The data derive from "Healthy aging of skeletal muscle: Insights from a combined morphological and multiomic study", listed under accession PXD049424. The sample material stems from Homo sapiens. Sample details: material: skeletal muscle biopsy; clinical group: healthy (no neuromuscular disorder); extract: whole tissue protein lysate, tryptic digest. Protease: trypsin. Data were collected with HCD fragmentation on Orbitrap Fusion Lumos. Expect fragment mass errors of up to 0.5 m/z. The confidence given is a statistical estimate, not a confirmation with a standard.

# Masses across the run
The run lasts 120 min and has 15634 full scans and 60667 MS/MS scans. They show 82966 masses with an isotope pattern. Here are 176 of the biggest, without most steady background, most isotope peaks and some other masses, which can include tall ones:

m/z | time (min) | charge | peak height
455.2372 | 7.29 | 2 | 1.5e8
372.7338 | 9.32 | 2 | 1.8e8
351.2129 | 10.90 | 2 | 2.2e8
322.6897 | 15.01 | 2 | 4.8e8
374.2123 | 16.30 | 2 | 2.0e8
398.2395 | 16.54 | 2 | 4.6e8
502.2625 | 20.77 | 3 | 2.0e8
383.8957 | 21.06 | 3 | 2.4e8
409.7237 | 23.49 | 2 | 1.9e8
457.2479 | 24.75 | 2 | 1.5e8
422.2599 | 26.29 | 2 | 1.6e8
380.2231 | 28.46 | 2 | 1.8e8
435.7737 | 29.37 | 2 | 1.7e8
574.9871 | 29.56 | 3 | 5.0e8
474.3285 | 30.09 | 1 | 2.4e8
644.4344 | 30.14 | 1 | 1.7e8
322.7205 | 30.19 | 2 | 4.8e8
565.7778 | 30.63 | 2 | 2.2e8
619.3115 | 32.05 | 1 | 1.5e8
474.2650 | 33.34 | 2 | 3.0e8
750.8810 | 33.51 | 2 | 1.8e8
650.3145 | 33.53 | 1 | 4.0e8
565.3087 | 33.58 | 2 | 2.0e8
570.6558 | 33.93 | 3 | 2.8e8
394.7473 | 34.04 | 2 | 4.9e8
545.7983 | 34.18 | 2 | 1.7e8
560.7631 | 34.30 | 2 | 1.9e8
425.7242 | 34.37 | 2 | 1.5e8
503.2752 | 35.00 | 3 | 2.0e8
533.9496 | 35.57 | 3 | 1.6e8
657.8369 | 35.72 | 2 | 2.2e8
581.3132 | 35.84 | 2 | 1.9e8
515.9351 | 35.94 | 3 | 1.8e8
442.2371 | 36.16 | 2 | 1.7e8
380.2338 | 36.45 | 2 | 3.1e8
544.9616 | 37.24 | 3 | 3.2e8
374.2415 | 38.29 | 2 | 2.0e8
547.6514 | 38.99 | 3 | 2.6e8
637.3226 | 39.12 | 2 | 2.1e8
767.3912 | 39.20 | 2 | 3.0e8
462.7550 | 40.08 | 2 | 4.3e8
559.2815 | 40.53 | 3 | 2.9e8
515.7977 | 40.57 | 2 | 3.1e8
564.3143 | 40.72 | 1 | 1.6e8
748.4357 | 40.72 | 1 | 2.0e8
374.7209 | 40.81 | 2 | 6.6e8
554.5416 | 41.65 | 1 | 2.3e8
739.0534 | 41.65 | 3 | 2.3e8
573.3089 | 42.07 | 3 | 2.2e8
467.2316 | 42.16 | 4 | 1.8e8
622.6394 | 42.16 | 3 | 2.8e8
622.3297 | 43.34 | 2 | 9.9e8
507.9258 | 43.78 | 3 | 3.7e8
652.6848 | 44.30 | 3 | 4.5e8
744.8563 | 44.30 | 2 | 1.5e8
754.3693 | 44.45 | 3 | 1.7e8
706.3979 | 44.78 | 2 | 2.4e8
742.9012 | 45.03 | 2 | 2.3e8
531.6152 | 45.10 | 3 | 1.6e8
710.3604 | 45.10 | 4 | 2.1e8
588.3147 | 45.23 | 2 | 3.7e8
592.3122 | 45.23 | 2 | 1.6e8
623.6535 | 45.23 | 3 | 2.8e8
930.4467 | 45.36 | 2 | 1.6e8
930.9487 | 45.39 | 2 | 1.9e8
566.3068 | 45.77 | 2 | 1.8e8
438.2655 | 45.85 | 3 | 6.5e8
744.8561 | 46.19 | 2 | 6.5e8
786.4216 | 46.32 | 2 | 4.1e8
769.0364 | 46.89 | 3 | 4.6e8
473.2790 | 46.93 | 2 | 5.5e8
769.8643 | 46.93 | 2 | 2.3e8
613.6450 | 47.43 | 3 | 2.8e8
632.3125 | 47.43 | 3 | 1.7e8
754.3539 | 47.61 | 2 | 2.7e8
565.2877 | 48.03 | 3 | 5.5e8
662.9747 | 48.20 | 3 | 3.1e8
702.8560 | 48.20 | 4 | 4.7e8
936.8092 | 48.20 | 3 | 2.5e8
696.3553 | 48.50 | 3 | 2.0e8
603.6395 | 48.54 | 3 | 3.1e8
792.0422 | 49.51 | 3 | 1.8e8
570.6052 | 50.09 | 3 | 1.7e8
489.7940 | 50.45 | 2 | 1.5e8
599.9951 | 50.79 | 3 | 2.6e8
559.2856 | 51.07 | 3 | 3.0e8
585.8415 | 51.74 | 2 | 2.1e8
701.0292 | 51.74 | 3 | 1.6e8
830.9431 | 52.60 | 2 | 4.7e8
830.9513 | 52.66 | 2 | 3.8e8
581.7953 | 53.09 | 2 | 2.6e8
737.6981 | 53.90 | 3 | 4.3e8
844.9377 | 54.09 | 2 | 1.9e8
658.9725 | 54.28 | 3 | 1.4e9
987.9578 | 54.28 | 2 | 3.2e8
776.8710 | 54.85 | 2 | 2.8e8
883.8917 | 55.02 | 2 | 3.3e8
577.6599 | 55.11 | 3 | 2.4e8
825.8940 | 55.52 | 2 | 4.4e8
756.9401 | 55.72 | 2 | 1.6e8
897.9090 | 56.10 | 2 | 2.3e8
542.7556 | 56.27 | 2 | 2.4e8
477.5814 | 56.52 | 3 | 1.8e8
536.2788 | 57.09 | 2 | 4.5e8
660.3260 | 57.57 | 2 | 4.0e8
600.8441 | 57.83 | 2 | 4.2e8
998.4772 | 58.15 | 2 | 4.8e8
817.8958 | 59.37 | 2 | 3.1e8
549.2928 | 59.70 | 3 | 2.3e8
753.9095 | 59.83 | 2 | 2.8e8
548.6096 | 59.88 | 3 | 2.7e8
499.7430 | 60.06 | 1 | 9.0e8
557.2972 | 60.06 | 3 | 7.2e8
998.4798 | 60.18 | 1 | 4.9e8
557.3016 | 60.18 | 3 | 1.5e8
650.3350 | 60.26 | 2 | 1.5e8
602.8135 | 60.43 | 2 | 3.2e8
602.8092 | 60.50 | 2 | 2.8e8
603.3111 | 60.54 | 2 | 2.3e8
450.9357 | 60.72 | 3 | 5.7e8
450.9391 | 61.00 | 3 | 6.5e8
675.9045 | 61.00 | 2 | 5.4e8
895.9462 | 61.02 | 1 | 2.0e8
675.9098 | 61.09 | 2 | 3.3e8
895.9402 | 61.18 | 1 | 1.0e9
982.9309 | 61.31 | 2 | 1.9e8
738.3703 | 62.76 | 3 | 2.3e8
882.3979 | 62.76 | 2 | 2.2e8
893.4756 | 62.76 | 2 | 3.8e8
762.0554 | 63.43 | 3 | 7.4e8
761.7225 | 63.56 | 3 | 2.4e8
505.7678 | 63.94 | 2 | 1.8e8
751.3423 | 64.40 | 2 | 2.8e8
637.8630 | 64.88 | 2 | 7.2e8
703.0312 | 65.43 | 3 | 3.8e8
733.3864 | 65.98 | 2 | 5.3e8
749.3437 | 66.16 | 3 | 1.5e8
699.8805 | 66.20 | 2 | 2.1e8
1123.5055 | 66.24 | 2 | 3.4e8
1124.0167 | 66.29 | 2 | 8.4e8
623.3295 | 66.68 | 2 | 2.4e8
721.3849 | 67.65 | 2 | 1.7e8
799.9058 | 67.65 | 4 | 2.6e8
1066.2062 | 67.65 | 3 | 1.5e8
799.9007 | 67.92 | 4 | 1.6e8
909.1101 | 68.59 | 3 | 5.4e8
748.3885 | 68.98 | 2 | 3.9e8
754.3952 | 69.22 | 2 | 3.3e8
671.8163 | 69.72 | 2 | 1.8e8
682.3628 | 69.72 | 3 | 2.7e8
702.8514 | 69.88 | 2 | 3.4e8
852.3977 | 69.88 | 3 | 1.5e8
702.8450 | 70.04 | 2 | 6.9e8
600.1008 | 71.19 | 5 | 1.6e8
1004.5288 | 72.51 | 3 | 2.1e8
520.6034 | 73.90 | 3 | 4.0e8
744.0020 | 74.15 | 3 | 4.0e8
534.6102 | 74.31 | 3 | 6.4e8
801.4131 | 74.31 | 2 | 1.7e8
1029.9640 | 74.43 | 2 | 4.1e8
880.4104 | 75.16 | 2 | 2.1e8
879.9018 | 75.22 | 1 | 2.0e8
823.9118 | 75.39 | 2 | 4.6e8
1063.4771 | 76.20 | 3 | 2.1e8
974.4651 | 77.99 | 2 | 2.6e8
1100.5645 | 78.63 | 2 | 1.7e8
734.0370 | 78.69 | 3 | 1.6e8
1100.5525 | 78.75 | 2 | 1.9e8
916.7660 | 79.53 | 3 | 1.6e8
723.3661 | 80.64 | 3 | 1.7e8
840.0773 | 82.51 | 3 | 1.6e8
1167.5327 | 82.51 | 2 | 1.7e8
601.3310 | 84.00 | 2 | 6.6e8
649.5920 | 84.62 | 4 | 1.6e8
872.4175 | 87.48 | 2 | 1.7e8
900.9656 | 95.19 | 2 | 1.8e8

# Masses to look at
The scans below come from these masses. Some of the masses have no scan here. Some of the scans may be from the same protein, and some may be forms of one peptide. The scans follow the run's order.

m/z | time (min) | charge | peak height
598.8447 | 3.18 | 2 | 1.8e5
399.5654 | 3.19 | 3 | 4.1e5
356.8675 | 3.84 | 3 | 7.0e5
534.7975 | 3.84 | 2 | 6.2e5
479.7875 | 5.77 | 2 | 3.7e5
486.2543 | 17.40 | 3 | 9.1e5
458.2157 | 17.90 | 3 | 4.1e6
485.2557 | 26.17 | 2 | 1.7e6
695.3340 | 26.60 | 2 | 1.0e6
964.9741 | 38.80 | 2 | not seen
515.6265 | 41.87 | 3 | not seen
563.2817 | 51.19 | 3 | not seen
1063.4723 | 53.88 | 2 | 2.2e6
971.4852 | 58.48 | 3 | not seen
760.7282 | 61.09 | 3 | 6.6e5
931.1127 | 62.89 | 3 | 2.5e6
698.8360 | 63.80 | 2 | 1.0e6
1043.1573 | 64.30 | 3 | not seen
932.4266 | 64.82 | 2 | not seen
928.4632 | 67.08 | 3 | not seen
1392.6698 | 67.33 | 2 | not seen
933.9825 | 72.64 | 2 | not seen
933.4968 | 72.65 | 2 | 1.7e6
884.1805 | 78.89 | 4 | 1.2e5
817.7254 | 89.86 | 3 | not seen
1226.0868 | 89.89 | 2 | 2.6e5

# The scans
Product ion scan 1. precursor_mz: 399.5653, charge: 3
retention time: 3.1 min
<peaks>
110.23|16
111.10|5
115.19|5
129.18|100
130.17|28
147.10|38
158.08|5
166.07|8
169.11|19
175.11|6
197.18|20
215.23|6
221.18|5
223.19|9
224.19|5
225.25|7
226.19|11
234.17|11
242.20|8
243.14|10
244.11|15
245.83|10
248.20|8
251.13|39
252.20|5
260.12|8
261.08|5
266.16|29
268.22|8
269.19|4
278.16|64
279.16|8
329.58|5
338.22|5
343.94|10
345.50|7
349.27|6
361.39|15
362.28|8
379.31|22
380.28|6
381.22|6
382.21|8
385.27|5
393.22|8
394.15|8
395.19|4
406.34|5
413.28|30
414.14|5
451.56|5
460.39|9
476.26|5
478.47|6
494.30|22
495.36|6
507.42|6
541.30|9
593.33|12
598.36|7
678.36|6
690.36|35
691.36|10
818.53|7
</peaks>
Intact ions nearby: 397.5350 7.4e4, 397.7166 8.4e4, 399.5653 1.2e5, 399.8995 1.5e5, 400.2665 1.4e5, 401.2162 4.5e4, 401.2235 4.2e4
Peptide: KLHKPVTDMK - firm, 99%
Protein: Nebulin (NEB, P20929)
What each peak is: {"y1": 147.10, "y2": 278.16, "y3": 393.22, "y3^2+": 197.18, "y4": 494.30, "y5": 593.33, "y6": 690.36, "y7": 818.53, "y8^2+": 478.47, "b2": 242.20, "b3": 379.31, "b4": 507.42, "b8^2+": 460.39, "y1-H2O": 129.18, "y2-H2O": 260.12, "y4-H2O": 476.26, "b2-NH3": 225.25, "imm(H)": 110.23, "b3 M+1": 380.28, "y4 M+1": 495.36, "y6 M+1": 691.36}

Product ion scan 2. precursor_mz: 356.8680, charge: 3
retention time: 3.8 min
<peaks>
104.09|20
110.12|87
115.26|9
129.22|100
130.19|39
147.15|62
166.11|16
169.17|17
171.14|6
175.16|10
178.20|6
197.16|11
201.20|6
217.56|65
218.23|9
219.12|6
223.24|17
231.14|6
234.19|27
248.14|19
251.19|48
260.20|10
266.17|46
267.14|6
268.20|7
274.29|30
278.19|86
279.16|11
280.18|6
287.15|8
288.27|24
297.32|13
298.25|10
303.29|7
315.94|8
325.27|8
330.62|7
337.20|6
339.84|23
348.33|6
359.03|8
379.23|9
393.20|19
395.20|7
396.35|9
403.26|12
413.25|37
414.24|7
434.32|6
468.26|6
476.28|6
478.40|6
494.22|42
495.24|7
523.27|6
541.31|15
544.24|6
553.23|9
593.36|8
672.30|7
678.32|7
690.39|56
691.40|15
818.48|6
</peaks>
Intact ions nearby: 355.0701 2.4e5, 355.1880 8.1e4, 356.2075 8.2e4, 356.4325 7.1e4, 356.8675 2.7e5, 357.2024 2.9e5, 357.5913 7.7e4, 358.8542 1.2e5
Against scan 1, the neutral mass is about 128.09 Da lighter. Recurring here: scan 1's y2, y3, y3^2+, y4, y5, y6, y7 and y8^2+. Shifted by that mass, divided by the ion's charge: that scan's b3 to 251.19 (b2 here), b4 to 379.23 (b3 here), b8^2+ to 396.35 (b7^2+ here).
Peptide: LHKPVTDMK - firm, 99%
Protein: Nebulin (NEB, P20929)
What each peak is: {"y1": 147.15, "y2": 278.19, "y3": 393.20, "y3^2+": 197.16, "y4": 494.22, "y5": 593.36, "y5^2+": 297.32, "y6": 690.39, "y7": 818.48, "y8^2+": 478.40, "b2": 251.19, "b3": 379.23, "b4": 476.28, "b7^2+": 396.35, "y1-H2O": 129.22, "y2-H2O": 260.20, "a2": 223.24, "b5^2+ or y5-H2O^2+": 288.27, "imm(M)": 104.09, "imm(H)": 110.12, "y4 M+1": 495.24, "y6 M+1": 691.40}

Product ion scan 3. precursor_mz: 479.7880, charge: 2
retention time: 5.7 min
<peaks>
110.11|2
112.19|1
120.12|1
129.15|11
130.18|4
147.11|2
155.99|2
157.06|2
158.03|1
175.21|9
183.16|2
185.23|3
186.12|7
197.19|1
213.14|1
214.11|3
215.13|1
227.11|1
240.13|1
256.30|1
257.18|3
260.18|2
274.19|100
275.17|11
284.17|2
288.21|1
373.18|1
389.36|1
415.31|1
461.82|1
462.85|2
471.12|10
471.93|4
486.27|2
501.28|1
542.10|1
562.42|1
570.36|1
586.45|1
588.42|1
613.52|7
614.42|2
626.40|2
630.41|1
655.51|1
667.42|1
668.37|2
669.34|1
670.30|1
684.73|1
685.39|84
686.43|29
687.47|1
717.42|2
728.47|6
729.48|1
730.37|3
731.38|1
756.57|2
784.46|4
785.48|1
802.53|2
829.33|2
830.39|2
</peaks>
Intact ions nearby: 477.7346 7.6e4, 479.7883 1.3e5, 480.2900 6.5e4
Peptide: QTLDKVVR - good, 90%
Protein: Phosphorylase b kinase regulatory subunit beta (PHKB, Q93100)
What each peak is: {"y1": 175.21, "y2": 274.19, "b6": 685.39, "b7": 784.46, "y2-NH3": 257.18, "b6-NH3": 668.37, "a7": 756.57, "p-H2O^2+": 471.12, "b6-NH3 M+1": 669.34, "b6 M+1": 686.43, "b7 M+1": 785.48}

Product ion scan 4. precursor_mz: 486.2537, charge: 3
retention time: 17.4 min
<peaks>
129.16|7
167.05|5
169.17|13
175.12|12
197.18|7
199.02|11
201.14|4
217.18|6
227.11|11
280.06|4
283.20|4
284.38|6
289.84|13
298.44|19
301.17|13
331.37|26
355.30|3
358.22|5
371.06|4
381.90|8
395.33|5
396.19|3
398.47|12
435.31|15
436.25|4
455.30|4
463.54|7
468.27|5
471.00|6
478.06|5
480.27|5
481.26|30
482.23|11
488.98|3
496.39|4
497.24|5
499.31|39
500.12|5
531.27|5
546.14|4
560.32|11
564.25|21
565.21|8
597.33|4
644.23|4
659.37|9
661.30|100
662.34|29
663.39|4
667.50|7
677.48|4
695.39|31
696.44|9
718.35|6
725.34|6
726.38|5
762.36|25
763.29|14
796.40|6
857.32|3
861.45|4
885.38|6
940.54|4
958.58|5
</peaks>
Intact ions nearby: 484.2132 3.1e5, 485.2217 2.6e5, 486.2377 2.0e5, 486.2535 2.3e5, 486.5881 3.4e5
Peptide: KATPTPVTPEMER - firm, 99%
Protein: Nebulin (NEB, P20929)
What each peak is: {"y1": 175.12, "y3": 435.31, "y4": 564.25, "y5": 661.30, "y5^2+": 331.37, "y6": 762.36, "y6^2+": 381.90, "y7": 861.45, "y8": 958.58, "b3": 301.17, "b5": 499.31, "b7": 695.39, "b8": 796.40, "y5-NH3": 644.23, "b3-H2O": 283.20, "b5-H2O": 481.26, "b6-H2O^2+": 289.84, "y3 M+1": 436.25, "b5 M+1": 500.12, "y4 M+1": 565.21, "y5 M+1": 662.34, "b7 M+1": 696.44, "y6 M+1": 763.29}

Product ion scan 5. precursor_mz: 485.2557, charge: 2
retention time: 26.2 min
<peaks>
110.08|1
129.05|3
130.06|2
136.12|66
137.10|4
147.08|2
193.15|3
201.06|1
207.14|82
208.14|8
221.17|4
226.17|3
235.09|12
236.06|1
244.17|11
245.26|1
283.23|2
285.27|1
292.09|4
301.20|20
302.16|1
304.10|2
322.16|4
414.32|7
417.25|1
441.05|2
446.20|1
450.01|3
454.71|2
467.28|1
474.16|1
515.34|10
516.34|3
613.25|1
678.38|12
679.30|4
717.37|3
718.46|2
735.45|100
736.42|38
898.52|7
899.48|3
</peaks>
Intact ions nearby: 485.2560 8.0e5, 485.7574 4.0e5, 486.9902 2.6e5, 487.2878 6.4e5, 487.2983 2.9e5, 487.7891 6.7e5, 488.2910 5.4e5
Peptide: AYGYTLGPK - firm, 99%
Protein: Nebulin (NEB, P20929)
What each peak is: {"y1": 147.08, "y2": 244.17, "y3": 301.20, "y4": 414.32, "y5": 515.34, "y6": 678.38, "y7": 735.45, "y8": 898.52, "y8^2+": 450.01, "b2": 235.09, "b3": 292.09, "y1-H2O": 129.05, "y2-H2O": 226.17, "y7-H2O": 717.37, "a2": 207.14, "imm(Y)": 136.12, "y5 M+1": 516.34, "y6 M+1": 679.30, "y7 M+1": 736.42, "y8 M+1": 899.48}

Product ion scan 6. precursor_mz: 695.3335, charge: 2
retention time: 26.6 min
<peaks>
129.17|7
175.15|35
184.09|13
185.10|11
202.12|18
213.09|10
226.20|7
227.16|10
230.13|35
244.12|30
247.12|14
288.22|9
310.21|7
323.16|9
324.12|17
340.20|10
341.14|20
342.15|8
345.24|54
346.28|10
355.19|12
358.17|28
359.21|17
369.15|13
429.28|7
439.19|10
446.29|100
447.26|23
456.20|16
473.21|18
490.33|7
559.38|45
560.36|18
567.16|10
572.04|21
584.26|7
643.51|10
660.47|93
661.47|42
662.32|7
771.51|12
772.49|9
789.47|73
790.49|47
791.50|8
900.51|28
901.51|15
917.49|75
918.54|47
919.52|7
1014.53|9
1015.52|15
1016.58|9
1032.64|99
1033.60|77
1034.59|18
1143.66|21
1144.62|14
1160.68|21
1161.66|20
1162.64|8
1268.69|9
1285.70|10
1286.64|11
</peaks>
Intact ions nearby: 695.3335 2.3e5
Peptide: NDQDQETITGLR - firm, 99%
Protein: Nebulin (NEB, P20929)
What each peak is: {"y1": 175.15, "y2": 288.22, "y3": 345.24, "y4": 446.29, "y5": 559.38, "y6": 660.47, "y7": 789.47, "y8": 917.49, "y9": 1032.64, "y10": 1160.68, "b2": 230.13, "b3": 358.17, "b4": 473.21, "y4-NH3": 429.28, "y7-H2O": 771.51, "y8-NH3": 900.51, "y9-H2O": 1014.53, "y9-NH3": 1015.52, "b2-NH3": 213.09, "b3-H2O": 340.20, "b3-NH3": 341.14, "b4-NH3": 456.20, "b5-NH3": 584.26, "a2": 202.12, "y4 M+1": 447.26, "y5 M+1": 560.36, "y6 M+1": 661.47, "y7 M+1": 790.49, "y8-NH3 M+1": 901.51, "y8 M+1": 918.54, "y9-NH3 M+1": 1016.58, "y9 M+1": 1033.60, "y10 M+1": 1161.66}

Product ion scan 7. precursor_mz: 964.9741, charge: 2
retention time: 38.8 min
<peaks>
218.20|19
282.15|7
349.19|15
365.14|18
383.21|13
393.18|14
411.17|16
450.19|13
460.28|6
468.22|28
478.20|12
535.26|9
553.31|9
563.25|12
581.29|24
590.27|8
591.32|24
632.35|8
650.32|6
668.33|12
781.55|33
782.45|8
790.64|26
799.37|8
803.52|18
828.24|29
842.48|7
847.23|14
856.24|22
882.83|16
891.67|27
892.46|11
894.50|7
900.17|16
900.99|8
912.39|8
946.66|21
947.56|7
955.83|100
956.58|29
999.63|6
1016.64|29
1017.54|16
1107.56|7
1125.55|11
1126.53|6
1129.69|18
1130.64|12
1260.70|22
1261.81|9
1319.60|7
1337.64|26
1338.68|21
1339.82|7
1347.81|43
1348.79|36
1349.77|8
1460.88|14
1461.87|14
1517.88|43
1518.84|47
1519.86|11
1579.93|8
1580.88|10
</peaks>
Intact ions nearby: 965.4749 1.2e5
Peptide: EGSHGLSMLGRPDIEMAK picked at isotope +1 - firm, 99%
Protein: Nebulin (NEB, P20929)
What each peak is: {"y2": 218.20, "y3": 349.19, "y4": 478.20, "y5": 591.32, "y7": 803.52, "y9": 1016.64, "y10": 1129.69, "y11": 1260.70, "y12": 1347.81, "y13": 1460.88, "y14": 1517.88, "y15^2+": 828.24, "y17^2+": 900.17, "b4": 411.17, "b5": 468.22, "b6": 581.29, "b7": 668.33, "b8": 799.37, "b9": 912.39, "b11": 1125.55, "b13": 1337.64, "b15": 1579.93, "b15^2+": 790.64, "y4-H2O": 460.28, "y9-NH3": 999.63, "b4-H2O": 393.18, "b5-H2O": 450.19, "b7-H2O": 650.32, "b9-H2O": 894.50, "b11-H2O": 1107.56, "b13-H2O": 1319.60, "a4": 383.21, "a6": 553.31, "b6-H2O or b11^2+": 563.25, "b15-H2O^2+ or b8-H2O": 781.55, "p-H2O^2+": 955.83, "y9 M+1": 1017.54, "b11 M+1": 1126.53, "y10 M+1": 1130.64, "y11 M+1": 1261.81, "b13 M+1": 1338.68, "y12 M+1": 1348.79, "y13 M+1": 1461.87, "y14 M+1": 1518.84, "b15 M+1": 1580.88}

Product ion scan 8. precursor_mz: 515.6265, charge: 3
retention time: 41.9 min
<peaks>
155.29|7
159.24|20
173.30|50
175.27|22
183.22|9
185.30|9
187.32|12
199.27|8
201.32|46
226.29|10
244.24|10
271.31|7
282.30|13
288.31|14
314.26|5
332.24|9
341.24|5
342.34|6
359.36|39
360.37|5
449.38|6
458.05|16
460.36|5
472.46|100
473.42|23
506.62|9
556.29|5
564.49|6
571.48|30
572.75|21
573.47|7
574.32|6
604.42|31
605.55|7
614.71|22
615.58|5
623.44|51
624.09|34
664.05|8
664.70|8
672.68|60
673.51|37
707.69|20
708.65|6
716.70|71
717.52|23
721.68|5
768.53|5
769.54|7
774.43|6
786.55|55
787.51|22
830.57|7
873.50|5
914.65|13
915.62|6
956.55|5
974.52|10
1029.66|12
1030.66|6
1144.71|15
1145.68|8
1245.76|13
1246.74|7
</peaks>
Peptide: LSVTDDKNTVLALR - firm, 99%
Protein: Nebulin (NEB, P20929)
What each peak is: {"y1": 175.27, "y2": 288.31, "y3": 359.36, "y4": 472.46, "y5": 571.48, "y6": 672.68, "y7": 786.55, "y8": 914.65, "y8^2+": 458.05, "y9": 1029.66, "y10": 1144.71, "y10^2+": 572.75, "y11": 1245.76, "y11^2+": 623.44, "y13^2+": 716.70, "b2": 201.32, "b8": 873.50, "b9": 974.52, "y2-NH3": 271.31, "y3-H2O": 341.24, "y3-NH3": 342.34, "y7-H2O": 768.53, "y7-NH3": 769.54, "y9-H2O^2+": 506.62, "y12-H2O^2+": 664.05, "y13-H2O^2+": 707.69, "b2-H2O": 183.22, "b3-H2O": 282.30, "b9-H2O": 956.55, "a2": 173.30, "y3 M+1": 360.37, "y4 M+1": 473.42, "y7 M+1": 787.51, "y8 M+1": 915.62, "y9 M+1": 1030.66, "y10 M+1": 1145.68, "y11 M+1": 1246.74}

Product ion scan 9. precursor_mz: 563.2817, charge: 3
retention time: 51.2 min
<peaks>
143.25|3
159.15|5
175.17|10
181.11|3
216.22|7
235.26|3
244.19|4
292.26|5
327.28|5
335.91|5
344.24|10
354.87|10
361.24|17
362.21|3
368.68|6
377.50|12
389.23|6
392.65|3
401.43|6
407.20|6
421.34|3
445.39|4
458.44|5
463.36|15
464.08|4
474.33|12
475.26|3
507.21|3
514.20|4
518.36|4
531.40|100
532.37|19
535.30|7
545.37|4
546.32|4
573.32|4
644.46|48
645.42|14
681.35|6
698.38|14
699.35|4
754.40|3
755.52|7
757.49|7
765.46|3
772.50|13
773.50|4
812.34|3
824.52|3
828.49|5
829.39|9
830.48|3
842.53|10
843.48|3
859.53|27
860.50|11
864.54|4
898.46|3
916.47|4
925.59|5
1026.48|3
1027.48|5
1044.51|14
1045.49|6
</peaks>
Peptide: YKENYMSQLGIWR - firm, 99%
Protein: Nebulin (NEB, P20929)
What each peak is: {"y1": 175.17, "y2": 361.24, "y2^2+": 181.11, "y3": 474.33, "y4": 531.40, "y5": 644.46, "y6": 772.50, "y7": 859.53, "b2": 292.26, "b4": 535.30, "b5": 698.38, "b6": 829.39, "b7": 916.47, "b8": 1044.51, "b12^2+": 757.49, "y2-NH3": 344.24, "y7-NH3": 842.53, "b5-NH3": 681.35, "b6-NH3": 812.34, "b7-H2O": 898.46, "b8-H2O": 1026.48, "b8-NH3": 1027.48, "imm(W)": 159.15, "y2 M+1": 362.21, "y3 M+1": 475.26, "y4 M+1": 532.37, "y5 M+1": 645.42, "b5 M+1": 699.35, "y6 M+1": 773.50, "b6 M+1": 830.48, "y7-NH3 M+1": 843.48, "y7 M+1": 860.50, "b8 M+1": 1045.49}

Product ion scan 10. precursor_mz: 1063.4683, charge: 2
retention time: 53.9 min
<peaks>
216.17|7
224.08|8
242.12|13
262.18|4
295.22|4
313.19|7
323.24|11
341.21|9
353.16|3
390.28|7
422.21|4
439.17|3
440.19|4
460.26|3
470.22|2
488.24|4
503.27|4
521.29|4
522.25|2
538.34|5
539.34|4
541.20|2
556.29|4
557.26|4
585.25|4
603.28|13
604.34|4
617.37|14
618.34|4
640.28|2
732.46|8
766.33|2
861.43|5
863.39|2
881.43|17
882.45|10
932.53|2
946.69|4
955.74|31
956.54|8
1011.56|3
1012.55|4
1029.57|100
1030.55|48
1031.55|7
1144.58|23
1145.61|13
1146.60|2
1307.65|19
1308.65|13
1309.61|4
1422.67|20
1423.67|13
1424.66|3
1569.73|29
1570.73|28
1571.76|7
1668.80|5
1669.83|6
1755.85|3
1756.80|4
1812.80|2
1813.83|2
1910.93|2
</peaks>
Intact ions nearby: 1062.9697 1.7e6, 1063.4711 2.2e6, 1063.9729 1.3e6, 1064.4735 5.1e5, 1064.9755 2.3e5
Peptide: TNPGSVFDYDPAEDNIQSR picked at isotope +1 - speculative, 25%
Protein: Nebulin (NEB, P20929), if the peptide is right
What each peak is: {"y2": 262.18, "y3": 390.28, "y4": 503.27, "y5": 617.37, "y6": 732.46, "y7": 861.43, "y8": 932.53, "y9": 1029.57, "y10": 1144.58, "y11": 1307.65, "y12": 1422.67, "y13": 1569.73, "y14": 1668.80, "y15": 1755.85, "y16": 1812.80, "y17^2+": 955.74, "b2": 216.17, "b3": 313.19, "b6": 556.29, "y9-H2O": 1011.56, "b3-H2O": 295.22, "b4-NH3": 353.16, "b5-H2O": 439.17, "b5-NH3": 440.19, "b6-H2O": 538.34, "y5 M+1": 618.34, "y9 M+1": 1030.55, "y10 M+1": 1145.61, "y11 M+1": 1308.65, "y12 M+1": 1423.67, "y13 M+1": 1570.73, "y14 M+1": 1669.83, "y15 M+1": 1756.80, "y16 M+1": 1813.83}

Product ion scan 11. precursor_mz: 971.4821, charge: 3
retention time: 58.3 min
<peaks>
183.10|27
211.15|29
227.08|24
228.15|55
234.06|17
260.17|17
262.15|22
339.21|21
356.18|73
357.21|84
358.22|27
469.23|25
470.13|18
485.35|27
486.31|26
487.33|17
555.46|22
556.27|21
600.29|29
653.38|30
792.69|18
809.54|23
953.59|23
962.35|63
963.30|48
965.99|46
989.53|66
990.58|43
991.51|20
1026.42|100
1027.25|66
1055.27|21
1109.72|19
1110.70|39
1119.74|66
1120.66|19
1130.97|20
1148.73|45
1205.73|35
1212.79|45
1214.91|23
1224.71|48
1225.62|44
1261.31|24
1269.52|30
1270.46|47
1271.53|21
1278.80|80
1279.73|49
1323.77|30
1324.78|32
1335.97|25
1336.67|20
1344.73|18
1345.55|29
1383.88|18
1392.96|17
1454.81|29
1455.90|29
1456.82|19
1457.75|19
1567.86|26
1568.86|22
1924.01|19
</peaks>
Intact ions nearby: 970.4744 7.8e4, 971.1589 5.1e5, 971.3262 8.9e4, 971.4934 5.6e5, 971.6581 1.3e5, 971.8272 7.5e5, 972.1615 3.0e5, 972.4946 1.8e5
Peptide: KLNFNGEGEPEELMVDN(deam)WRPAQPLK - tentative, 45%; or KLNFN(deam)GEGEPEELMVDNWRPAQPLK - speculative, 25%
Protein: Carbonic anhydrase 2 (CA2, P00918), if the peptide is right
What each peak is for the leading candidate: {"y2": 260.17, "y3": 357.21, "y4": 485.35, "y6": 653.38, "y7": 809.54, "y9": 1110.70, "y10": 1225.62, "y11": 1324.78, "y16": 1924.01, "y16^2+": 962.35, "y18^2+": 1055.27, "y19^2+": 1119.74, "y20^2+": 1148.73, "y21^2+": 1205.73, "y23^2+": 1335.97, "y24^2+": 1392.96, "b3": 356.18, "b9": 989.53, "b12": 1344.73, "b19^2+": 1130.97, "b21^2+": 1214.91, "b22^2+": 1278.80, "y16-H2O^2+": 953.59, "b5-NH3": 600.29, "b3-NH3 or y3-H2O": 339.21, "b24^2+ or y24-H2O^2+": 1383.88, "y3 M+1": 358.22, "b9 M+1": 990.58}

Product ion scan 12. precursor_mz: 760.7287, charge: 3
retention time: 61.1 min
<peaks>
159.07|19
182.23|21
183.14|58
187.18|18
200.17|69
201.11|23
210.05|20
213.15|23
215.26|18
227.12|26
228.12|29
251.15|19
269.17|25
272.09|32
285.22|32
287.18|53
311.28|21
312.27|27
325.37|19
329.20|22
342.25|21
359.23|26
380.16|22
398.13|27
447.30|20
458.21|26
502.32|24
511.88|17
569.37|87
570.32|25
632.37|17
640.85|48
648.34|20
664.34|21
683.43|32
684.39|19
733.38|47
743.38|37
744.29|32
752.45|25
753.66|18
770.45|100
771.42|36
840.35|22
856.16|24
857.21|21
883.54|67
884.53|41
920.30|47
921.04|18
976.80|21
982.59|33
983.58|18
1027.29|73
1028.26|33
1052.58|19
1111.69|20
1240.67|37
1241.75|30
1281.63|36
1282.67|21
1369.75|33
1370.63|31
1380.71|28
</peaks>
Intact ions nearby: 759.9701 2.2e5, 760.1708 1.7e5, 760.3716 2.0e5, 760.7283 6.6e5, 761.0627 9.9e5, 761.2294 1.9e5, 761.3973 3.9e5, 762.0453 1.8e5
Peptide: QVTLGAFGHEEEVISNPLSPR - firm, 99%
Protein: Phosphorylase b kinase regulatory subunit beta (PHKB, Q93100)
What each peak is: {"y2": 272.09, "y3": 359.23, "y5": 569.37, "y5^2+": 285.22, "y6": 683.43, "y7": 770.45, "y8": 883.54, "y9": 982.59, "y10": 1111.69, "y11": 1240.67, "y12": 1369.75, "y15^2+": 856.16, "y17^2+": 920.30, "y18^2+": 976.80, "y19^2+": 1027.29, "b2": 228.12, "b3": 329.20, "y7-H2O": 752.45, "b2-H2O": 210.05, "b3-H2O": 311.28, "b3-NH3": 312.27, "b10-H2O^2+": 511.88, "b12-H2O^2+": 640.85, "b13-NH3": 1380.71, "a2": 200.17, "y3-NH3 or y6^2+": 342.25, "y7 M+1": 771.42, "y8 M+1": 884.53, "y9 M+1": 983.58, "y11 M+1": 1241.75, "y12 M+1": 1370.63}

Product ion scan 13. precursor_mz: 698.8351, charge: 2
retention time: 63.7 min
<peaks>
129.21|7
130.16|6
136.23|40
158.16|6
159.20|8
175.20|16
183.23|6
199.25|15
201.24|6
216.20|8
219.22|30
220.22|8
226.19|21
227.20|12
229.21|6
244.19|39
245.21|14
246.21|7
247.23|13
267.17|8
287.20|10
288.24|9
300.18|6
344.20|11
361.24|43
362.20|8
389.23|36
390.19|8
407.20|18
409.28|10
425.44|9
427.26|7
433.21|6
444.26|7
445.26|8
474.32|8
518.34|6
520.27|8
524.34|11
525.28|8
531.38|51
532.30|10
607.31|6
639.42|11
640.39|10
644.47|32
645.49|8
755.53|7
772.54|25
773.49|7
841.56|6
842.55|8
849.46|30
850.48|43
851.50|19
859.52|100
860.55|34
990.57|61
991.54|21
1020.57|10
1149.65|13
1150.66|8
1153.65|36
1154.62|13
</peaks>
Relative to scan 9, this peptide measures about 291.17 Da lighter. Shared peaks include that scan's y1, y2, y3, y4, y5, y6 and y7. Moved by the same mass: that scan's b4 to 244.19 (b2 here), b5 to 407.20 (b3 here).
Peptide: ENYMSQLGIWR - firm, 99%
Protein: Nebulin (NEB, P20929)
What each peak is: {"y1": 175.20, "y2": 361.24, "y3": 474.32, "y4": 531.38, "y5": 644.47, "y6": 772.54, "y7": 859.52, "y8": 990.57, "y9": 1153.65, "b2": 244.19, "b3": 407.20, "y1-NH3": 158.16, "y2-NH3": 344.20, "y6-NH3": 755.53, "y7-H2O": 841.56, "y7-NH3": 842.55, "b2-H2O": 226.19, "b3-H2O": 389.23, "b4-H2O": 520.27, "b5-H2O": 607.31, "b7-NH3": 849.46, "a2": 216.20, "imm(Y)": 136.23, "imm(W)": 159.20, "y2 M+1": 362.20, "y4 M+1": 532.30, "y5 M+1": 645.49, "y6 M+1": 773.49, "y7 M+1": 860.55, "y8 M+1": 991.54, "y9 M+1": 1154.62}

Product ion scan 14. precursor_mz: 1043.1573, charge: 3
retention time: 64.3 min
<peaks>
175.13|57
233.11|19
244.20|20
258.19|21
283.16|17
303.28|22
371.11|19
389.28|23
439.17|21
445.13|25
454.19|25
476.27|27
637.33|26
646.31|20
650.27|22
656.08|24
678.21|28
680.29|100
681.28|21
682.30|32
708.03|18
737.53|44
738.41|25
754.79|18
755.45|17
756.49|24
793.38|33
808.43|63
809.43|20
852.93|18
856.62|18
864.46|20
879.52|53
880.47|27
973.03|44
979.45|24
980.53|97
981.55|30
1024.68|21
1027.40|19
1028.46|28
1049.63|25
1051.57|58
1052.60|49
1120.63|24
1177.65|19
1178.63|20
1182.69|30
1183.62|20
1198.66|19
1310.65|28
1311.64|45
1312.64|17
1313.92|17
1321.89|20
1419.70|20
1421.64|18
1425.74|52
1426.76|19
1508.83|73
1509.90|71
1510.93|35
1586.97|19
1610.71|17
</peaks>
Peptide: no peptide assigned

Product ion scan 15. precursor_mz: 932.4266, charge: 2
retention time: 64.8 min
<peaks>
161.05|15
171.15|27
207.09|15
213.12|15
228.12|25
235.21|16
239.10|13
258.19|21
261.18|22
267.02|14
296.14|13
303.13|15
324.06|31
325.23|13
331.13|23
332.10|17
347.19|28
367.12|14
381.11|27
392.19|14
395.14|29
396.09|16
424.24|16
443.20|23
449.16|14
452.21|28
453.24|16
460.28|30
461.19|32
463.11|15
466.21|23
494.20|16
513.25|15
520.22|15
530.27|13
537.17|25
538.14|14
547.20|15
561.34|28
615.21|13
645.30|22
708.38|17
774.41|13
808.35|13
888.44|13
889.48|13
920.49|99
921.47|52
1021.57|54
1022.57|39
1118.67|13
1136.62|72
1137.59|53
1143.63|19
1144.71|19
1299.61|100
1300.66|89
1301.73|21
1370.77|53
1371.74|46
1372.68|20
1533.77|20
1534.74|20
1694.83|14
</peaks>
Peptide: IGC(cam)YAYDTPDFTLAEK - firm, 99%
Protein: Nebulin (NEB, P20929)
What each peak is: {"y3": 347.19, "y4": 460.28, "y5": 561.34, "y6": 708.38, "y8": 920.49, "y8^2+": 461.19, "y9": 1021.57, "y10": 1136.62, "y11": 1299.61, "y12": 1370.77, "y13": 1533.77, "b2": 171.15, "b3": 331.13, "b4": 494.20, "y2-H2O": 258.19, "y4-NH3": 443.20, "b5-H2O": 547.20, "a3": 303.13, "a4": 466.21, "a5": 537.17, "y8 M+1": 921.47, "y9 M+1": 1022.57, "y10 M+1": 1137.59, "y11 M+1": 1300.66, "y12 M+1": 1371.74, "y13 M+1": 1534.74}

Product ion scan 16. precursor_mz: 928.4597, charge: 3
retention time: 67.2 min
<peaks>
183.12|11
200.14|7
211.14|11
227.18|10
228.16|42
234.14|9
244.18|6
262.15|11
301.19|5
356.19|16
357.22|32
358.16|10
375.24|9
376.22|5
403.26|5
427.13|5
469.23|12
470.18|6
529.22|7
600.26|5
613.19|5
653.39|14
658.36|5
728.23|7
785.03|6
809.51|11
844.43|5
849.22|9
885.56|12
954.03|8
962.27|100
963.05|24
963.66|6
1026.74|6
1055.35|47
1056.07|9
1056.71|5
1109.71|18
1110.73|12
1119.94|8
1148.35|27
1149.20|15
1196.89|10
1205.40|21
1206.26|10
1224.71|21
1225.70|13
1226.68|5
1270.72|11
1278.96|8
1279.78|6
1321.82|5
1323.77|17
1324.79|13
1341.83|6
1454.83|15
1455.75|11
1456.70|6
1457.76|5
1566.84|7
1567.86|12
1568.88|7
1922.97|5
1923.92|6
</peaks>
Peptide: LNFNGEGEPEELMVDNWRPAQPLK - good, 90%
Protein: Carbonic anhydrase 2 (CA2, P00918)
What each peak is: {"y3": 357.22, "y6": 653.39, "y7": 809.51, "y9": 1109.71, "y10": 1224.71, "y11": 1323.77, "y12": 1454.83, "y12^2+": 728.23, "y13": 1567.86, "y14^2+": 849.22, "y16": 1922.97, "y16^2+": 962.27, "y17^2+": 1026.74, "y18^2+": 1055.35, "y19^2+": 1119.94, "y20^2+": 1148.35, "y22^2+": 1278.96, "b2": 228.16, "b3": 375.24, "b2-NH3": 211.14, "b5-NH3": 529.22, "b6-NH3": 658.36, "b8-NH3": 844.43, "a2": 200.14, "y21^2+ or b21-H2O^2+": 1205.40, "y9 M+1": 1110.73, "y10 M+1": 1225.70, "y11 M+1": 1324.79, "y12 M+1": 1455.75, "y13 M+1": 1568.88, "y16 M+1": 1923.92}

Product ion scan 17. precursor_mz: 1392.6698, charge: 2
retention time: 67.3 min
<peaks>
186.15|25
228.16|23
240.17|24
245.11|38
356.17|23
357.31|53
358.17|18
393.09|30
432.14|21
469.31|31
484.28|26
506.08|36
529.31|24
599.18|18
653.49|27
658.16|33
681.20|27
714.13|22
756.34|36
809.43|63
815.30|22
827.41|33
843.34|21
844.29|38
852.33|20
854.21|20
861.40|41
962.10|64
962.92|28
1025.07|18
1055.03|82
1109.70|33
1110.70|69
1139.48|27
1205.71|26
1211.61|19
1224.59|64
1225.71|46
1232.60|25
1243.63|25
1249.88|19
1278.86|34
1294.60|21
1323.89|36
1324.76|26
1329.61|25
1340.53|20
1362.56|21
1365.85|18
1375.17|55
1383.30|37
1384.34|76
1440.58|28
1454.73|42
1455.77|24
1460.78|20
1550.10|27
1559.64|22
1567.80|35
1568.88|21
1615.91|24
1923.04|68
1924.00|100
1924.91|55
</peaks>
Peptide: LNFNGEGEPEELMVDNWRPAQPLK picked at isotope +1 - tentative, 45%; or LNFNGEGEPEELMVDN(deam)WRPAQPLK - speculative, 25%
Protein: Carbonic anhydrase 2 (CA2, P00918), if the peptide is right
What each peak is for the leading candidate: {"y3": 357.31, "y6": 653.49, "y7": 809.43, "y9": 1109.70, "y10": 1224.59, "y11": 1323.89, "y12": 1454.73, "y13": 1567.80, "y16": 1923.04, "y16^2+": 962.10, "y18^2+": 1055.03, "y22^2+": 1278.86, "b2": 228.16, "b8": 861.40, "b12": 1329.61, "b13": 1460.78, "b14": 1559.64, "b5-NH3": 529.31, "b6-NH3": 658.16, "b8-H2O": 843.34, "b8-NH3": 844.29, "p-H2O^2+": 1383.30, "y10 M+1": 1225.71, "y11 M+1": 1324.76, "y12 M+1": 1455.77, "y13 M+1": 1568.88, "y16 M+1": 1924.00}

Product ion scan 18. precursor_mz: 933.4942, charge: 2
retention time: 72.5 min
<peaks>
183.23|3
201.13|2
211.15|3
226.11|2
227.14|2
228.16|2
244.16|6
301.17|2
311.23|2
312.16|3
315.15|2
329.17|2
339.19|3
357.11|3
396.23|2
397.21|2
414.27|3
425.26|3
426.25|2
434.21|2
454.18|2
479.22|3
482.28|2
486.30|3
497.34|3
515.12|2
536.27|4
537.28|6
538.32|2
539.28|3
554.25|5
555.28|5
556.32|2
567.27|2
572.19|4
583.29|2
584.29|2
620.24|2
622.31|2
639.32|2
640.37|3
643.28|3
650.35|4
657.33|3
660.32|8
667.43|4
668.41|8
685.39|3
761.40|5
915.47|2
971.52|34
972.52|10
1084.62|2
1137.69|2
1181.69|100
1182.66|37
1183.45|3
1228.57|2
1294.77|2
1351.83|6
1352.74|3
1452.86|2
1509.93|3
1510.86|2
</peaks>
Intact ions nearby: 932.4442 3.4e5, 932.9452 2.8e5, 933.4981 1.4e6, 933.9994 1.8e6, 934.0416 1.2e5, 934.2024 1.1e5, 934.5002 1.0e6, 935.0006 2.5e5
Peptide: ENLGTGIPIPITPEMQR - firm, 99%
Protein: Nebulin (NEB, P20929)
What each peak is: {"y3": 434.21, "y5": 660.32, "y6": 761.40, "y8": 971.52, "y8^2+": 486.30, "y9": 1084.62, "y10": 1181.69, "y11": 1294.77, "y12": 1351.83, "y13": 1452.86, "y14": 1509.93, "b2": 244.16, "b3": 357.11, "b4": 414.27, "b6": 572.19, "b7": 685.39, "y5-NH3": 643.28, "b2-H2O": 226.11, "b3-H2O": 339.19, "b4-H2O": 396.23, "b4-NH3": 397.21, "b5-H2O": 497.34, "b6-H2O": 554.25, "b7-NH3": 668.41, "a3": 329.17, "a7": 657.33, "y8 M+1": 972.52, "y10 M+1": 1182.66, "y12 M+1": 1352.74, "y14 M+1": 1510.86}

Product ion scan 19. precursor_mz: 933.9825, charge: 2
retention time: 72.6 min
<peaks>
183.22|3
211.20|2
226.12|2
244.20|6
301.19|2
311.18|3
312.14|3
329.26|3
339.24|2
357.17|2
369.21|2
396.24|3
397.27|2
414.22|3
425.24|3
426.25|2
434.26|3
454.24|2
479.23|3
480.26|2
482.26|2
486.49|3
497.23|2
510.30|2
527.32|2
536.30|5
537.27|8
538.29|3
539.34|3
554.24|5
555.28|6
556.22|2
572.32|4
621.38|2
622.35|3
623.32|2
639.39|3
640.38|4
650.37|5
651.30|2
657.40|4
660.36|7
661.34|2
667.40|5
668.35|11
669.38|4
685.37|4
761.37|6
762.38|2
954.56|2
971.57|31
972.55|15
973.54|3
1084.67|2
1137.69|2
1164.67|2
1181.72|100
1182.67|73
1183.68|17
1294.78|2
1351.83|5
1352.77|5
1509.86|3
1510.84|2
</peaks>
Peptide: ENLGTGIPIPITPEMQR picked at isotope +1 - good, 90%
Protein: Nebulin (NEB, P20929)
What each peak is: {"y3": 434.26, "y5": 660.36, "y6": 761.37, "y8": 971.57, "y8^2+": 486.49, "y9": 1084.67, "y10": 1181.72, "y11": 1294.78, "y12": 1351.83, "y14": 1509.86, "b2": 244.20, "b3": 357.17, "b4": 414.22, "b6": 572.32, "b7": 685.37, "y8-NH3": 954.56, "y10-NH3": 1164.67, "b2-H2O": 226.12, "b3-H2O": 339.24, "b4-H2O": 396.24, "b5-H2O": 497.23, "b6-H2O": 554.24, "b6-NH3": 555.28, "b7-H2O": 667.40, "b7-NH3": 668.35, "a3": 329.26, "a7": 657.40, "b6-NH3 M+1": 556.22, "y5 M+1": 661.34, "b7-NH3 M+1": 669.38, "y6 M+1": 762.38, "y8 M+1": 972.55, "y10 M+1": 1182.67, "y12 M+1": 1352.77, "y14 M+1": 1510.84}

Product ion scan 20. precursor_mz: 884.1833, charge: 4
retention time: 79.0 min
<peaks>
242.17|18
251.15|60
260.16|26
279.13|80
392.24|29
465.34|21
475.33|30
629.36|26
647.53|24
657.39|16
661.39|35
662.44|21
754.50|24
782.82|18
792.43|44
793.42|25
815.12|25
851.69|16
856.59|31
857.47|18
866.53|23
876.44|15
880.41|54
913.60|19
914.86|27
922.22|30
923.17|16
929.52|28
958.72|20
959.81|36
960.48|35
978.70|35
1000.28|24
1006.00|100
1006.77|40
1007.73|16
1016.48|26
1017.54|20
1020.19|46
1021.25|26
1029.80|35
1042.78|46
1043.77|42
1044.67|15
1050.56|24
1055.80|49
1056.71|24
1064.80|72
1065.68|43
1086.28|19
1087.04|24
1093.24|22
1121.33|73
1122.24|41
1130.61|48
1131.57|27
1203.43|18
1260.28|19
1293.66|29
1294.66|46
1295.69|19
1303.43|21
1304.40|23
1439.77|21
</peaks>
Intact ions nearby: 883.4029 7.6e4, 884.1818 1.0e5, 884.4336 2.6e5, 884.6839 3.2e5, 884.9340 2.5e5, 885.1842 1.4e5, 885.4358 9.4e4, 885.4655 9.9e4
Peptide: MFLQHGC(cam)NEILRPDMLTALYNSHMWSQIK - firm, 99%
Protein: Nebulin (NEB, P20929)
What each peak is: {"y2": 260.16, "y4": 475.33, "y5": 661.39, "y6": 792.43, "y7": 929.52, "y7^2+": 465.34, "y8": 1016.48, "y9": 1130.61, "y10": 1293.66, "y10^2+": 647.53, "y24^3+": 959.81, "b2": 279.13, "b3": 392.24, "b5": 657.39, "b14^2+": 856.59, "b15^2+": 922.22, "b16^2+": 978.70, "b18^2+": 1064.80, "b19^2+": 1121.33, "b22^2+": 1303.43, "b23^3+": 914.86, "b24^3+": 958.72, "y2-H2O": 242.17, "y18-H2O^2+": 1087.04, "a2": 251.15, "a5": 629.36, "y6 M+1": 793.42, "y8 M+1": 1017.54, "y9 M+1": 1131.57}

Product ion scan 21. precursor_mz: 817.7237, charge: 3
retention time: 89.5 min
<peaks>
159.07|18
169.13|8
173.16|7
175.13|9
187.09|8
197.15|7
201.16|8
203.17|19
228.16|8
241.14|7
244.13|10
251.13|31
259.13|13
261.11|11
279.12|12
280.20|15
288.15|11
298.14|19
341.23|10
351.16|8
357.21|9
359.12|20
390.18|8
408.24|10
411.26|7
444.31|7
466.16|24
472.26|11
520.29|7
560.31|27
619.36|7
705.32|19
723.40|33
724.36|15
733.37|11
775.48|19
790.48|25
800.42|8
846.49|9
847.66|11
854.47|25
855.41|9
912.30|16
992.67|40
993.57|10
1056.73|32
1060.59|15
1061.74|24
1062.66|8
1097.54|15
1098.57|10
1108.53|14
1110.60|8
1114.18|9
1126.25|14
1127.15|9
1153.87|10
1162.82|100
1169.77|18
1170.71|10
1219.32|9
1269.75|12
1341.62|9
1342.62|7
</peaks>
Peptide: DGDAIINVQAIDEGWMYGTVQR - firm, 99%
Protein: Nebulin (NEB, P20929)
What each peak is: {"y1": 175.13, "y5": 560.31, "y6": 723.40, "y7": 854.47, "y9": 1097.54, "y11": 1341.62, "b2": 173.16, "b3": 288.15, "b4": 359.12, "b5": 472.26, "b11": 1110.60, "y6-H2O": 705.32, "b15-H2O^2+": 790.48, "a5": 444.31, "imm(W)": 159.07, "y6 M+1": 724.36, "y7 M+1": 855.41, "y9 M+1": 1098.57, "y11 M+1": 1342.62}

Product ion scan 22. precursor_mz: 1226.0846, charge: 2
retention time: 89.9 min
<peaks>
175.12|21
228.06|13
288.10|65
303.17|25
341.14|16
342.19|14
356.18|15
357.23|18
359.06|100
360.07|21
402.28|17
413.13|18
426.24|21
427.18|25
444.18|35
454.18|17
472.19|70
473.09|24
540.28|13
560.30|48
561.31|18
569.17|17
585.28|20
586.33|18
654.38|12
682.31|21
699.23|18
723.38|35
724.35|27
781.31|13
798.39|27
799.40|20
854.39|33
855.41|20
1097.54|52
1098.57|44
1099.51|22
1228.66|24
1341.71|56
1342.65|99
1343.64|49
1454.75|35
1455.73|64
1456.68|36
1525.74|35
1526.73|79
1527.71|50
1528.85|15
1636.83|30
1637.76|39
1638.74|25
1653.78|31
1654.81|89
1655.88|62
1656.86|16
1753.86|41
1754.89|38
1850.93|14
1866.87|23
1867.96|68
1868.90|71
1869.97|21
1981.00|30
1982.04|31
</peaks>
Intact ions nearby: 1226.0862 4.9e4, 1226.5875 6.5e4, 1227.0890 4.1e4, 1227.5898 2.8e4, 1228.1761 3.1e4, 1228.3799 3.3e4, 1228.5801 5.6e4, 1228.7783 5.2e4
Same neutral mass as scan 21, in a different charge state and at about the same time. Shared peaks include scan 21's b4, b5, y1, y5, y6, y7, y9 and y11.
Peptide: DGDAIINVQAIDEGWMYGTVQR - firm, 99%
Protein: Nebulin (NEB, P20929)
What each peak is: {"y1": 175.12, "y2": 303.17, "y3": 402.28, "y5": 560.30, "y6": 723.38, "y7": 854.39, "y9": 1097.54, "y11": 1341.71, "y12": 1454.75, "y13": 1525.74, "y14": 1653.78, "y16": 1866.87, "b3": 288.10, "b4": 359.06, "b5": 472.19, "b6": 585.28, "b7": 699.23, "b8": 798.39, "y14-NH3": 1636.83, "b4-H2O": 341.14, "b5-H2O": 454.18, "b7-NH3": 682.31, "b8-NH3": 781.31, "a5": 444.18, "b4 M+1": 360.07, "b5 M+1": 473.09, "y5 M+1": 561.31, "y7 M+1": 855.41, "y9 M+1": 1098.57}

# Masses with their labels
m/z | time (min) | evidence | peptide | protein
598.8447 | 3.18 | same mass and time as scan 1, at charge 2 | KLHKPVTDMK | NEB
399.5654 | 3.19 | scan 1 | KLHKPVTDMK | NEB
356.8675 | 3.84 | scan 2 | LHKPVTDMK | NEB
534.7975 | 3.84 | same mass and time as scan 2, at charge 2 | LHKPVTDMK | NEB
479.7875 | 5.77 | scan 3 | QTLDKVVR | PHKB
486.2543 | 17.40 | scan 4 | KATPTPVTPEMER | NEB
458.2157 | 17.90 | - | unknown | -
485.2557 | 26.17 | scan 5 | AYGYTLGPK | NEB
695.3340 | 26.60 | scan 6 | NDQDQETITGLR | NEB
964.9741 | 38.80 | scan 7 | EGSHGLSMLGRPDIEMAK picked at isotope +1 | NEB
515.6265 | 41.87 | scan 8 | LSVTDDKNTVLALR | NEB
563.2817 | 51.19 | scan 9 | YKENYMSQLGIWR | NEB
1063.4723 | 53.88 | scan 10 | TNPGSVFDYDPAEDNIQSR picked at isotope +1 (only a guess) | NEB, if the peptide is right
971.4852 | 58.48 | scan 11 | KLNFNGEGEPEELMVDN(deam)WRPAQPLK (only a guess) | CA2, if the peptide is right
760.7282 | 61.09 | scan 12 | QVTLGAFGHEEEVISNPLSPR | PHKB
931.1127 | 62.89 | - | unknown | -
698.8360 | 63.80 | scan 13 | ENYMSQLGIWR | NEB
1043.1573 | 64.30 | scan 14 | unknown | -
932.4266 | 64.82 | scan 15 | IGC(cam)YAYDTPDFTLAEK | NEB
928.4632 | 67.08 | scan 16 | LNFNGEGEPEELMVDNWRPAQPLK | CA2
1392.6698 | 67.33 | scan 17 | LNFNGEGEPEELMVDNWRPAQPLK picked at isotope +1 (only a guess) | CA2, if the peptide is right
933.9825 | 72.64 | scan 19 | ENLGTGIPIPITPEMQR picked at isotope +1 | NEB
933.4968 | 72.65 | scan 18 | ENLGTGIPIPITPEMQR | NEB
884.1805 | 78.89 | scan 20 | MFLQHGC(cam)NEILRPDMLTALYNSHMWSQIK | NEB
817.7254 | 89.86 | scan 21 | DGDAIINVQAIDEGWMYGTVQR | NEB
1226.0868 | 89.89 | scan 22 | DGDAIINVQAIDEGWMYGTVQR | NEB

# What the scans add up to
- Scans 1, 2, 4, 5, 6, 7, 8, 9, 13, 15, 18, 19, 20, 21 and 22: 13 peptides of Nebulin (NEB, P20929). These scans cover residues 6695-6703, 7002-7014, 7047-7062, 7113-7141, 7295-7308, 7468-7485, 7539-7548, 8043-8059, 8233-8245, 8344-8355 and 8489-8510 of its 8525 residues. Scan 10 may belong here too.
- Scans 3 and 12: 2 peptides of Phosphorylase b kinase regulatory subunit beta (PHKB, Q93100). These scans cover residues 315-322 and 809-829 of its 1093 residues.